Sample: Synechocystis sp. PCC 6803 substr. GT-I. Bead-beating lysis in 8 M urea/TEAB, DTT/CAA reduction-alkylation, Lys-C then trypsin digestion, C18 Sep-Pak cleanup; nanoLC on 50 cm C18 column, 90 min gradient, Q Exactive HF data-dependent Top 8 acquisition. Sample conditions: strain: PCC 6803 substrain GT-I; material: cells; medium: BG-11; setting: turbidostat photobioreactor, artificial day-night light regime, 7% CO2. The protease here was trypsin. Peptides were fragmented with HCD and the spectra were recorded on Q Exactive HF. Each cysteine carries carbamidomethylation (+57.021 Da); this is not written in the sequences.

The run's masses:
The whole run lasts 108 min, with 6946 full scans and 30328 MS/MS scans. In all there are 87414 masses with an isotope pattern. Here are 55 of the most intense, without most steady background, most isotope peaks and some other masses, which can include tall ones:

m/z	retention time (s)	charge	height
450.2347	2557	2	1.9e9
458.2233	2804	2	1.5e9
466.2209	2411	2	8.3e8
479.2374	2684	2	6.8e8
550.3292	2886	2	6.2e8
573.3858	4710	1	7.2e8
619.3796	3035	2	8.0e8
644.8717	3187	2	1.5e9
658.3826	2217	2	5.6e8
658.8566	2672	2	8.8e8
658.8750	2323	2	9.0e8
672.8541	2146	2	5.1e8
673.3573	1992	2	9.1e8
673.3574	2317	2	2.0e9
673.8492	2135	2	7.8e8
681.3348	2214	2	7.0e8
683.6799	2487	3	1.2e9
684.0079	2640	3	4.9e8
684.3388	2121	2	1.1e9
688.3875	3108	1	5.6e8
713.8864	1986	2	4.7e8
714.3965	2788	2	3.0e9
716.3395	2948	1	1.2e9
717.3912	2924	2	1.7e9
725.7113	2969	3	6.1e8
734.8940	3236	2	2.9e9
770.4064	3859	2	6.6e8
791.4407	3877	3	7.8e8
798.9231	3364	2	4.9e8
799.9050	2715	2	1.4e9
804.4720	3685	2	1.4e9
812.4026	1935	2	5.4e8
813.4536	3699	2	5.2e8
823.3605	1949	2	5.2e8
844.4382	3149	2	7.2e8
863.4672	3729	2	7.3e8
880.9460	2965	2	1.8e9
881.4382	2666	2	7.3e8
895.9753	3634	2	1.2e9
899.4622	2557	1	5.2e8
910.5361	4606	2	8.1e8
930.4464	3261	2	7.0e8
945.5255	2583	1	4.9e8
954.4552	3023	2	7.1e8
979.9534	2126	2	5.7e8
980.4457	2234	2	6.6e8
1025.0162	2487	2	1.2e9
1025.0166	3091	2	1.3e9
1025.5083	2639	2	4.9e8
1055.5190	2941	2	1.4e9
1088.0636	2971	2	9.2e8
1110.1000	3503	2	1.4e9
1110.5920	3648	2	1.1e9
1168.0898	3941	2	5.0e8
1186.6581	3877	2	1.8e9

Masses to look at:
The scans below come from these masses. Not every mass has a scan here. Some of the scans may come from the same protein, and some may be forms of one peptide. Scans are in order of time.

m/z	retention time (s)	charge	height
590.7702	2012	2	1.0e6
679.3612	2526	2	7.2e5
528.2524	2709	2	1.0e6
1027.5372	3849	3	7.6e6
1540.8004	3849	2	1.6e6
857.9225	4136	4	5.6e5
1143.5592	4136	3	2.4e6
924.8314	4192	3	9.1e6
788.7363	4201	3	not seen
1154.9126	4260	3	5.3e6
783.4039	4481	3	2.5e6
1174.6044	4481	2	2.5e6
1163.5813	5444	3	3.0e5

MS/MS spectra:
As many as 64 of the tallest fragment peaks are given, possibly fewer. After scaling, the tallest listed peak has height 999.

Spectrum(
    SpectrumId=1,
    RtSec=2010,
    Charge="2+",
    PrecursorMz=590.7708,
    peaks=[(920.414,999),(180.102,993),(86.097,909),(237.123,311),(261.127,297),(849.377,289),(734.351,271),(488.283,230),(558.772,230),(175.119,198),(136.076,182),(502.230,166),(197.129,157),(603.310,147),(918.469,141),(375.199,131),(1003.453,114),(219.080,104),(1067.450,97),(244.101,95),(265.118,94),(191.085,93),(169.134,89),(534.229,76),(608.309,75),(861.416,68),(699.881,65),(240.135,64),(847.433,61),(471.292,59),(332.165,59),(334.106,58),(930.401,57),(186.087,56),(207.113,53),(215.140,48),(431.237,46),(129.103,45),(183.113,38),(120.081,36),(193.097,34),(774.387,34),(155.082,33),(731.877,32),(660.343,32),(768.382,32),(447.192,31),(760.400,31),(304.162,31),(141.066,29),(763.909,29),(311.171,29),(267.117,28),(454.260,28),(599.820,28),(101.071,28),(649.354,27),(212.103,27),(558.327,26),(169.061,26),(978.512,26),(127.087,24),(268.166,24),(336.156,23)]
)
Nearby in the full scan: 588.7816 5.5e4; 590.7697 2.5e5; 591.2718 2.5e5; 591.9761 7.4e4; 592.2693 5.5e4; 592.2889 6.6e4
Peptide call: IM[+15.9949]ADMDIAER (prob. 0.99)
From: General secretion pathway protein E (gspE, Q55155)
Fragment ions: y1+ 175.119 | y2+ 304.162 | y3+ 375.199 | y4+ 488.283 | y5+ 603.310 | y6+ 734.351 | y7+ 849.377 | y8+ 920.414 | y9+ 1067.450 | y9++ 534.229 | b2+ 261.127 | b3+ 332.165 | b4+ 447.192 | y9-CH4SO+ 1003.453 | y9-CH4SO++ 502.230 | b2-CH4SO+ 197.129 | b3-CH4SO+ 268.166 | p-CH4SO++ 558.772 | M[+15.9949]A-CO internal 191.085 | M[+15.9949]A internal 219.080 | M[+15.9949]AD internal 334.106 | Imm-L/I 86.097

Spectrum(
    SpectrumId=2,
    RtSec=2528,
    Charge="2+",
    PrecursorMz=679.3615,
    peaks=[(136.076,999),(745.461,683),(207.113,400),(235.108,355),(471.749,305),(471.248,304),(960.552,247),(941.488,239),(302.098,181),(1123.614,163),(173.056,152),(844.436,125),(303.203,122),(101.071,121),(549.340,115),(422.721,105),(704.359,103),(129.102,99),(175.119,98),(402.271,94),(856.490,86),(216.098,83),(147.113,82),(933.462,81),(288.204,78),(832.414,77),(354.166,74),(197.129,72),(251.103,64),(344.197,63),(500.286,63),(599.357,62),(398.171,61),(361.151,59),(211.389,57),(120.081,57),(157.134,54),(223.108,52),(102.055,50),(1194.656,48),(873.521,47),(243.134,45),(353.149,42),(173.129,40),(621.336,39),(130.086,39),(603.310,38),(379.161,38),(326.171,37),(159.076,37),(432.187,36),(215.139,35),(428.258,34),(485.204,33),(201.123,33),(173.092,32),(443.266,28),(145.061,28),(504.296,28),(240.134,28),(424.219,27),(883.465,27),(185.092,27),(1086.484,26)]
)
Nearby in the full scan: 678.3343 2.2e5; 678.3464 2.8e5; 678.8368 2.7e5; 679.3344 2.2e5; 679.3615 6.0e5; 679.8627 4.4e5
Peptide call: YAYSQPVFVGVK (prob. 0.99)
From: Slr1398 protein (slr1398, P73190)
Fragment ions: y1+ 147.113 | y3+ 303.203 | y4+ 402.271 | y5+ 549.340 | y7+ 745.461 | y8+ 873.521 | y9+ 960.552 | y10+ 1123.614 | y11+ 1194.656 | b2+ 235.108 | b3+ 398.171 | b4+ 485.204 | y1-H2O+ 129.102 | y1-NH3+ 130.086 | y8-NH3+ 856.490 | a2+ 207.113 | PV internal 197.129 | SQ internal 216.098 | YS-CO internal 223.108 | YS internal 251.103 | PVF internal 344.197 | YSQ-H2O internal 361.151 | YSQ internal 379.161 | PVFV internal 443.266 | PVFVG internal 500.286 | PVFVGV internal 599.357 | Imm-Q 101.071 | Imm-F 120.081 | Imm-Y 136.076

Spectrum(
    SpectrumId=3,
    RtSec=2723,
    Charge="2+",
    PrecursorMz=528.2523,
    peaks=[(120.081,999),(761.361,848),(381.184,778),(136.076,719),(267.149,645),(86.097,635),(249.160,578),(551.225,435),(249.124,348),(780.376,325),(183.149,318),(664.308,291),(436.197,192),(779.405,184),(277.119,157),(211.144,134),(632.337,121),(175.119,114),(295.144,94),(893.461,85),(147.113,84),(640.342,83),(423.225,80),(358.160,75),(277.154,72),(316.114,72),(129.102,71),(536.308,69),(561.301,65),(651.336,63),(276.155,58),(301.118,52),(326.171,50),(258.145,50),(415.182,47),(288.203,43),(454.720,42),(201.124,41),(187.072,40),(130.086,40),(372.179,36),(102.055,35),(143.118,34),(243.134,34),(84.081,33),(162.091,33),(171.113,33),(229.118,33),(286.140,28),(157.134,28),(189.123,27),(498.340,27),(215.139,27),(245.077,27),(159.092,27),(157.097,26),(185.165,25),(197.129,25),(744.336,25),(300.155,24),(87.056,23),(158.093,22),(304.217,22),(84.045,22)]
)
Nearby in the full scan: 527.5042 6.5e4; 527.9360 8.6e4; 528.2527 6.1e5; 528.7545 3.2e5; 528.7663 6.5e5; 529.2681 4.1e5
Peptide call: FFPLDTCR (prob. 0.99)
From: General secretion pathway protein E (gspE, Q55155)
Fragment ions: y1+ 175.119 | y3+ 436.197 | y4+ 551.225 | y5+ 664.308 | y6+ 761.361 | y6++ 381.184 | y7++ 454.720 | b2+ 295.144 | y1-NH3+ 158.093 | y6-NH3+ 744.336 | y6-H2O++ 372.179 | a2+ 267.149 | PL-CO internal 183.149 | LD-CO internal 201.124 | PL internal 211.144 | LD internal 229.118 | PLD internal 326.171 | Imm-L/I 86.097 | Imm-F 120.081
Probable second peptide in the scan: YIEDLFEK/2 at m/z 528.77, with y1+ 147.113 | y2+ 276.155 | b2+ 277.154 | y3+ 423.225 | y4+ 536.308 | y5+ 651.336 | y6+ 780.376 | y7+ 893.461

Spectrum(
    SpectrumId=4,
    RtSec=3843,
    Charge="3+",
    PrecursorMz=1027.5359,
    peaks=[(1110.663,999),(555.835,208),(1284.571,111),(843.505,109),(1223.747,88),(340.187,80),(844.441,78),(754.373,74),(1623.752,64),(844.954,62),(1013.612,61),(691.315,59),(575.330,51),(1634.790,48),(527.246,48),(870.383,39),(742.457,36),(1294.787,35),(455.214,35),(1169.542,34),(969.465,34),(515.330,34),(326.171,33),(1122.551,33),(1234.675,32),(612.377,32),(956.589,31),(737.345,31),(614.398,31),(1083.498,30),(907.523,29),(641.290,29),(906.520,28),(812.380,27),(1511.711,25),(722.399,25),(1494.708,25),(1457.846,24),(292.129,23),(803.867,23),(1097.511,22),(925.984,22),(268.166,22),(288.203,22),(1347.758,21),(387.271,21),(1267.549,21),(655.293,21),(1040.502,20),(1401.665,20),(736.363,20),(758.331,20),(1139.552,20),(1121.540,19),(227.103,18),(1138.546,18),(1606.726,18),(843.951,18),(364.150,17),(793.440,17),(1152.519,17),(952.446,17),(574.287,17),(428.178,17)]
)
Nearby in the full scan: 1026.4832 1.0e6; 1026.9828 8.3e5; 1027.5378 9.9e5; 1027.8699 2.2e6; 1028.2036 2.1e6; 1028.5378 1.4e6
Peptide call: NSPEVNINTAEDPIEYALPGITQVQVIR (prob. 0.99)
From: General secretion pathway protein E (gspE, Q55155)
Fragment ions: y2+ 288.203 | y3+ 387.271 | y4+ 515.330 | y5+ 614.398 | y6+ 742.457 | y7+ 843.505 | y8+ 956.589 | y9+ 1013.612 | y10+ 1110.663 | y10++ 555.835 | y11+ 1223.747 | y11++ 612.377 | y12+ 1294.787 | y13+ 1457.846 | b4+ 428.178 | b5+ 527.246 | b6+ 641.290 | b7+ 754.373 | b9+ 969.465 | b10+ 1040.502 | b11+ 1169.542 | b12+ 1284.571 | b14+ 1494.708 | b15+ 1623.752 | b7-H2O+ 736.363 | b7-NH3+ 737.345 | b9-NH3+ 952.446 | b11-NH3+ 1152.519 | b12-NH3+ 1267.549 | b15-NH3+ 1606.726 | PE internal 227.103 | LPG internal 268.166 | PEV internal 326.171 | PIE internal 340.187 | EYA internal 364.150 | EDPI internal 455.214 | PIEYA internal 574.287

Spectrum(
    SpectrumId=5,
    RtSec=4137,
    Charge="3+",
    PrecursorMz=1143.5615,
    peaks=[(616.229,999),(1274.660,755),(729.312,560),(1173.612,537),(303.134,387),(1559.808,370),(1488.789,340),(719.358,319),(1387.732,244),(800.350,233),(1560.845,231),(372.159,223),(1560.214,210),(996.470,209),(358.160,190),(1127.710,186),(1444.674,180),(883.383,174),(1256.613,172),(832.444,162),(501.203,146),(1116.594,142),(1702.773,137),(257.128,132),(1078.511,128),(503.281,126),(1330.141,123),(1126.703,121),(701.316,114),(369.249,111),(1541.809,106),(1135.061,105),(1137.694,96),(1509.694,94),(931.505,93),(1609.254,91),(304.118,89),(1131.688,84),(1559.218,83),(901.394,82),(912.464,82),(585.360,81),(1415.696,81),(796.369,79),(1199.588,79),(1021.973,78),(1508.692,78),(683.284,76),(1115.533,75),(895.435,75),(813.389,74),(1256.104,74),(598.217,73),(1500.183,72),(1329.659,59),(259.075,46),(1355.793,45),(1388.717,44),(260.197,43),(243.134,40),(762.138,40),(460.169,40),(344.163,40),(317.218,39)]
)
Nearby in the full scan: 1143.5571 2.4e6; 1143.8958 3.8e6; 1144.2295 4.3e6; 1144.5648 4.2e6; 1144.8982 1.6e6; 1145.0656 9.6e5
Peptide call: LVVTQDDFNQLLEQYYAIREEWEAAQEK (prob. 0.90)
From: General secretion pathway protein E (gspE, Q55155)
Fragment ions: y16++ 1021.973 | y17++ 1078.511 | y18++ 1135.061 | y20++ 1256.104 | y23++ 1444.674 | y24++ 1508.692 | y25++ 1559.218 | y24-NH3++ 1500.183 | b11-NH3+ 1256.613

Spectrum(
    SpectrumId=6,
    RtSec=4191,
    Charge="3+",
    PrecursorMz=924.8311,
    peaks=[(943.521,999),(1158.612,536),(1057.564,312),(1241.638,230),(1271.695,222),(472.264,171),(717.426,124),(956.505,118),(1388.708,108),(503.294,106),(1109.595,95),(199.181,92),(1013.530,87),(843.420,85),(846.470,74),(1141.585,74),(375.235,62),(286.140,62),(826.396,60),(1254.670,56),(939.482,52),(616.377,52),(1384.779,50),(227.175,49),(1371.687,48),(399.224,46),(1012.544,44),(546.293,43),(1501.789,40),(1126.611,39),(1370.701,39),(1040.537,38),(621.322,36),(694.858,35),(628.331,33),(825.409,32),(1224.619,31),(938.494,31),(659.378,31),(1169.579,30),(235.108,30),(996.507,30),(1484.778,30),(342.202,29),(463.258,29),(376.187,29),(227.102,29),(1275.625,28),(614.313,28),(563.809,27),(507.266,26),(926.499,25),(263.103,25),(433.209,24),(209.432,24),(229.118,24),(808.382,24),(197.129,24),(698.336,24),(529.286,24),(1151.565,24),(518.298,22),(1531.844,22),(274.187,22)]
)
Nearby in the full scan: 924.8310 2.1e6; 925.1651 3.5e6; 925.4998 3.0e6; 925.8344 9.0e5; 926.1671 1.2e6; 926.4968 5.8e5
Peptide call: ILDNSATQLGLDFLITNPETLQTVR (prob. 0.99)
From: General secretion pathway protein E (gspE, Q55155)
Fragment ions: y2+ 274.187 | y3+ 375.235 | y4+ 503.294 | y5+ 616.377 | y6+ 717.426 | y7+ 846.470 | y8+ 943.521 | y8++ 472.264 | y9+ 1057.564 | y9++ 529.286 | y10+ 1158.612 | y11+ 1271.695 | y12+ 1384.779 | y13+ 1531.844 | b2+ 227.175 | b3+ 342.202 | b6+ 614.313 | b8+ 843.420 | b9+ 956.505 | b10+ 1013.530 | b11+ 1126.611 | b12+ 1241.638 | b13+ 1388.708 | b14+ 1501.789 | y8-NH3+ 926.499 | y8-H2O++ 463.258 | y9-NH3+ 1040.537 | y10-NH3+ 1141.585 | y11-NH3+ 1254.670 | b7-NH3+ 698.336 | b8-H2O+ 825.409 | b8-NH3+ 826.396 | b9-H2O+ 938.494 | b9-NH3+ 939.482 | b10-NH3+ 996.507 | b12-NH3+ 1224.619 | b13-H2O+ 1370.701 | b13-NH3+ 1371.687 | a2+ 199.181 | PE internal 227.102 | LD internal 229.118 | DF-CO internal 235.108 | DF internal 263.103 | GLD internal 286.140 | LDF internal 376.187 | LGLD internal 399.224 | GLDF internal 433.209

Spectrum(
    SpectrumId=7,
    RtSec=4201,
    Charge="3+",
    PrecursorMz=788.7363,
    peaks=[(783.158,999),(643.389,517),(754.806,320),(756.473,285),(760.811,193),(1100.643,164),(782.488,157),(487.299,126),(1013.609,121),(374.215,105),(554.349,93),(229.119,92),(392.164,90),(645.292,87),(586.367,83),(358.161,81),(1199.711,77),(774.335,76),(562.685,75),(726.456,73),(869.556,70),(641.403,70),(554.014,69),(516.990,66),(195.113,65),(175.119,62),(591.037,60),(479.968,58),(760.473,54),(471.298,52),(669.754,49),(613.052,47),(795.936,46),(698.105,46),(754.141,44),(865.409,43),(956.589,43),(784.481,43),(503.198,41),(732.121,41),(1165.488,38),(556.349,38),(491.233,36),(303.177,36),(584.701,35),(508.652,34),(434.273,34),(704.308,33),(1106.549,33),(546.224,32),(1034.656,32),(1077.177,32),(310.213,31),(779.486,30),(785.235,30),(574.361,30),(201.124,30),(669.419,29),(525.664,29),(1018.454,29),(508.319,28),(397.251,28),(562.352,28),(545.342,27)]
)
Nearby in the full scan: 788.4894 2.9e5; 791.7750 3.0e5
Peptide call: LDEMGVEPFM[+15.9949]VSGSLLGVLAQR (prob. 0.99)
From: General secretion pathway protein E (gspE, Q55155)
Fragment ions: y1+ 175.119 | y2+ 303.177 | y3+ 374.215 | y4+ 487.299 | y5+ 586.367 | y6+ 643.389 | y7+ 756.473 | y8+ 869.556 | y9+ 956.589 | y10+ 1013.609 | y11+ 1100.643 | y12+ 1199.711 | y15++ 795.936 | b2+ 229.119 | b3+ 358.161 | b5+ 546.224 | b6+ 645.292 | b7+ 774.335 | b9+ 1018.454 | b10+ 1165.488 | a2+ 201.124 | PFM[+15.9949] internal 392.164 | PFM[+15.9949]V internal 491.233

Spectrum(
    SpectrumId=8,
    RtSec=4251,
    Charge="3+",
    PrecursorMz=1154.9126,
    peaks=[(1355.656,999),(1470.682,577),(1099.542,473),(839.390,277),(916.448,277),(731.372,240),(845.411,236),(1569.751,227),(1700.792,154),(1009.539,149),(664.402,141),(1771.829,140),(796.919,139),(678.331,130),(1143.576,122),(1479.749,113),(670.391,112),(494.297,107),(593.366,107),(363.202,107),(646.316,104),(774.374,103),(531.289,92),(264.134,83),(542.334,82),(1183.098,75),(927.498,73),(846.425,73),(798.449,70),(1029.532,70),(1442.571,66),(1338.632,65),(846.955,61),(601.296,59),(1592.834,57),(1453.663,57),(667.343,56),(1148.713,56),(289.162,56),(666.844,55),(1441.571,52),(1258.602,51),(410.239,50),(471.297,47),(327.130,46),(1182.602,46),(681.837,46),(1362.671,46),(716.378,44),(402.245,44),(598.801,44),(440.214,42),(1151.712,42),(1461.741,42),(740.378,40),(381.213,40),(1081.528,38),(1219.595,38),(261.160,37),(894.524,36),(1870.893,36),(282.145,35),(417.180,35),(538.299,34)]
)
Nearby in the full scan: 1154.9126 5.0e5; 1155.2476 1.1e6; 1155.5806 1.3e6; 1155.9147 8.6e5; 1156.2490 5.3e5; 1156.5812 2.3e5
Peptide call: FLPLAQQEGDPPSVLVAMVDPDNLAAQDELNR (prob. 0.99)
From: General secretion pathway protein E (gspE, Q55155)
Fragment ions: y2+ 289.162 | y3+ 402.245 | y4+ 531.289 | y5+ 646.316 | y6+ 774.374 | y7+ 845.411 | y8+ 916.448 | y9+ 1029.532 | y10+ 1143.576 | y11+ 1258.602 | y12+ 1355.656 | y12++ 678.331 | y13+ 1470.682 | y14+ 1569.751 | y15+ 1700.792 | y16+ 1771.829 | y17+ 1870.893 | y22++ 1182.602 | b2+ 261.160 | b4+ 471.297 | b5+ 542.334 | b6+ 670.391 | b7+ 798.449 | b8+ 927.498 | b10+ 1099.542 | b14+ 1479.749 | b15+ 1592.834 | y12-NH3+ 1338.632 | y13-NH3+ 1453.663 | b10-H2O+ 1081.528 | b13-H2O+ 1362.671 | b14-H2O+ 1461.741 | PPS-H2O internal 264.134 | PPS internal 282.145 | PDN internal 327.130 | PPSV internal 381.213 | PLAQ internal 410.239 | AMVD internal 417.180 | PDNL internal 440.214 | PPSVL internal 494.297 | PLAQQ internal 538.299 | PPSVLV internal 593.366 | PLAQQE internal 667.343 | y22++ iso1 1183.098

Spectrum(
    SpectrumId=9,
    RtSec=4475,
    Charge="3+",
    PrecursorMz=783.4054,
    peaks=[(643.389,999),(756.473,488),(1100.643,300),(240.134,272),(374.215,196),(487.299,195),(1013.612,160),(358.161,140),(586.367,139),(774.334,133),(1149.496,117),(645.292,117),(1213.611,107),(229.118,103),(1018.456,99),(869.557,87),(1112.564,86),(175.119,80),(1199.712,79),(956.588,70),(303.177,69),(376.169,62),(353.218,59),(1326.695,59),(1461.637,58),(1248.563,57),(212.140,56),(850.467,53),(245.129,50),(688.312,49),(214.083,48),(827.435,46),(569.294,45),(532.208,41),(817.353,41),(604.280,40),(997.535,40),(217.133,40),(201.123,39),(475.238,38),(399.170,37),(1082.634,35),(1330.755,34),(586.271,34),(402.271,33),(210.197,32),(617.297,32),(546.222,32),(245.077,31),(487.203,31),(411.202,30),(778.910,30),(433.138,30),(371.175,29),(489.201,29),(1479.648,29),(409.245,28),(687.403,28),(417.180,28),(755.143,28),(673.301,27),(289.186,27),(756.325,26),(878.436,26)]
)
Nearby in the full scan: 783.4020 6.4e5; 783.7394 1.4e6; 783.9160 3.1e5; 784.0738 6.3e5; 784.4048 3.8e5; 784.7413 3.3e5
Relative to scan 7, this peptide measures about 15.99 Da lighter. Recurring here: scan 7's y5+, y6+, y7+, y8+, y9+, y10+, y11+ and y12+. Shifted by that mass: scan 7's b10+ to 1149.496.
Peptide call: LDEMGVEPFMVSGSLLGVLAQR (prob. 0.99)
From: General secretion pathway protein E (gspE, Q55155)
Fragment ions: y1+ 175.119 | y2+ 303.177 | y3+ 374.215 | y4+ 487.299 | y5+ 586.367 | y6+ 643.389 | y7+ 756.473 | y8+ 869.557 | y9+ 956.588 | y10+ 1013.612 | y11+ 1100.643 | y12+ 1199.712 | y13+ 1330.755 | b2+ 229.118 | b3+ 358.161 | b4+ 489.201 | b5+ 546.222 | b6+ 645.292 | b7+ 774.334 | b9+ 1018.456 | b10+ 1149.496 | b11+ 1248.563 | b14+ 1479.648 | y11-H2O+ 1082.634 | b7-H2O+ 756.325 | b14-H2O+ 1461.637 | a2+ 201.123 | a6+ 617.297 | PF-CO internal 217.133 | DE internal 245.077 | PF internal 245.129 | PFM internal 376.169 | EMGV internal 417.180 | DEMG internal 433.138 | PFMV internal 475.238

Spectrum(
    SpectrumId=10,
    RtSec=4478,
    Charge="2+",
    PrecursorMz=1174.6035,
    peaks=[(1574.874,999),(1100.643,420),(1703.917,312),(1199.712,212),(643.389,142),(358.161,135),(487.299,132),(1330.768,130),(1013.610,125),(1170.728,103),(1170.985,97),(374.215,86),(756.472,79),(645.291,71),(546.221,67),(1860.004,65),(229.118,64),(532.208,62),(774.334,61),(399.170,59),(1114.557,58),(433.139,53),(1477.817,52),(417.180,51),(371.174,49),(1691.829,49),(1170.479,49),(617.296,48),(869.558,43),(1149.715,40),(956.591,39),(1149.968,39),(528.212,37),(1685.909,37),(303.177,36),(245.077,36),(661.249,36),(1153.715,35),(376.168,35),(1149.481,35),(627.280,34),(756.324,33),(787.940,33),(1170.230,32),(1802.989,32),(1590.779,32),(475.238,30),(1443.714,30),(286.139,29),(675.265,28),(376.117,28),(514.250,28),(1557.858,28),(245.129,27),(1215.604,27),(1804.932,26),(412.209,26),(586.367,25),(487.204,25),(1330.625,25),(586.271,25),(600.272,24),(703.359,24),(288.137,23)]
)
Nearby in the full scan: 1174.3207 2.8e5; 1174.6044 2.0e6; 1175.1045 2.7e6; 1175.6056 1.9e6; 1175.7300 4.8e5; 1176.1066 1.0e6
Same neutral mass as scan 9, in a different charge state and at about the same time. Recurring here: scan 9's y5+, y6+, y7+, y8+, y9+, y10+, y11+ and y12+.
Peptide call: LDEMGVEPFMVSGSLLGVLAQR (prob. 0.99)
From: General secretion pathway protein E (gspE, Q55155)
Fragment ions: y2+ 303.177 | y3+ 374.215 | y4+ 487.299 | y5+ 586.367 | y6+ 643.389 | y7+ 756.472 | y8+ 869.558 | y9+ 956.591 | y10+ 1013.610 | y11+ 1100.643 | y12+ 1199.712 | y14+ 1477.817 | y15+ 1574.874 | y15++ 787.940 | y16+ 1703.917 | y17+ 1802.989 | y18+ 1860.004 | b2+ 229.118 | b3+ 358.161 | b5+ 546.221 | b6+ 645.291 | b7+ 774.334 | y15-NH3+ 1557.858 | y16-H2O+ 1685.909 | b5-H2O+ 528.212 | b6-H2O+ 627.280 | b7-H2O+ 756.324 | a6+ 617.296 | DE internal 245.077 | PF internal 245.129 | GVE internal 286.139 | MGV internal 288.137 | DEM internal 376.117 | PFM internal 376.168 | EMGV internal 417.180 | DEMG internal 433.139 | PFMV internal 475.238

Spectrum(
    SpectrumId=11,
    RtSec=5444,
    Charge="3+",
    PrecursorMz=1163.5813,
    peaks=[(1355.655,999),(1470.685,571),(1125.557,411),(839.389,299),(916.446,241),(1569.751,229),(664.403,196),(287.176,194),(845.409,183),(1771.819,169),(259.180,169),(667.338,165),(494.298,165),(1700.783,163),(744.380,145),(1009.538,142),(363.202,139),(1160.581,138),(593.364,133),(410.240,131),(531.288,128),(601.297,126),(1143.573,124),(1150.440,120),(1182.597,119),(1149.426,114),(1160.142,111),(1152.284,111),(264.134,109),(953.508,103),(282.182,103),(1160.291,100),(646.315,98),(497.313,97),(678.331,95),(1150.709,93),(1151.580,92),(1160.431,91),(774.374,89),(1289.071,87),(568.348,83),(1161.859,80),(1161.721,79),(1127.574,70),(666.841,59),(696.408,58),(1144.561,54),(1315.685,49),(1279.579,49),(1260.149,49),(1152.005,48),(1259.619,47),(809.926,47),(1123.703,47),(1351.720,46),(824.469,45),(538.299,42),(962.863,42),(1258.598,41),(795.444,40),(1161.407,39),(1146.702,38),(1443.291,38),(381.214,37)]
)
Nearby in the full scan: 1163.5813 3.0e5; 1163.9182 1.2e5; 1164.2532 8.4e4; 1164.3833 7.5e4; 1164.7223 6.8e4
Against scan 8, this peptide measures about 26.01 Da heavier. The peaks in common include that scan's y11+, y12+, y12++, y13+, y14+, y15+, y16+ and y22++. Moved by the same mass: scan 8's b4+ to 497.313, b5+ to 568.348, b6+ to 696.408, b7+ to 824.469, b8+ to 953.508.
Peptide call: [+26.0157]-FLPLAQQEGDPPSVLVAMVDPDNLAAQDELNR (prob. 0.80); or something unlisted (prob. 0.20)
From: General secretion pathway protein E (gspE, Q55155), if the peptide is right
Fragment ions: y4+ 531.288 | y5+ 646.315 | y6+ 774.374 | y7+ 845.409 | y8+ 916.446 | y10+ 1143.573 | y11+ 1258.598 | y12+ 1355.655 | y12++ 678.331 | y13+ 1470.685 | y14+ 1569.751 | y15+ 1700.783 | y16+ 1771.819 | y22++ 1182.597 | b2+ 287.176 | b4+ 497.313 | b5+ 568.348 | b6+ 696.408 | b7+ 824.469 | b8+ 953.508 | b10+ 1125.557 | y24-H2O++ 1259.619 | a2+ 259.180 | PLA internal 282.182 | PPSV internal 381.214 | PLAQ internal 410.240 | PPSVL internal 494.298 | PLAQQ internal 538.299 | PPSVLV internal 593.364 | PLAQQE internal 667.338

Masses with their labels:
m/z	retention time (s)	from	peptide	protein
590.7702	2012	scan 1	IM[+15.9949]ADMDIAER	gspE
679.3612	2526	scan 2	YAYSQPVFVGVK	Slr1398 protein (P73190)
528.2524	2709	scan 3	FFPLDTCR	gspE
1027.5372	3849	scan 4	NSPEVNINTAEDPIEYALPGITQVQVIR	gspE
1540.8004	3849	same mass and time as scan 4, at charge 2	NSPEVNINTAEDPIEYALPGITQVQVIR	gspE
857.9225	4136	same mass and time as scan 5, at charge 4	LVVTQDDFNQLLEQYYAIREEWEAAQEK	gspE
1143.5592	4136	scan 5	LVVTQDDFNQLLEQYYAIREEWEAAQEK	gspE
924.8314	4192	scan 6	ILDNSATQLGLDFLITNPETLQTVR	gspE
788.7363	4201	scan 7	LDEMGVEPFM[+15.9949]VSGSLLGVLAQR	gspE
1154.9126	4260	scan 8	FLPLAQQEGDPPSVLVAMVDPDNLAAQDELNR	gspE
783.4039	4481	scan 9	LDEMGVEPFMVSGSLLGVLAQR	gspE
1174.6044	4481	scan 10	LDEMGVEPFMVSGSLLGVLAQR	gspE
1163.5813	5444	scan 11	[+26.0157]-FLPLAQQEGDPPSVLVAMVDPDNLAAQDELNR (uncertain)	gspE, if the peptide is right

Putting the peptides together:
- Scans 1, 3, 4, 5, 6, 7, 8, 9 and 10: 7 peptides of General secretion pathway protein E (gspE, Q55155). These scans cover residues 107-114, 118-149, 161-188, 292-301, 337-361, 393-420 and 481-502 of its 672 residues. Scan 11 may belong here too.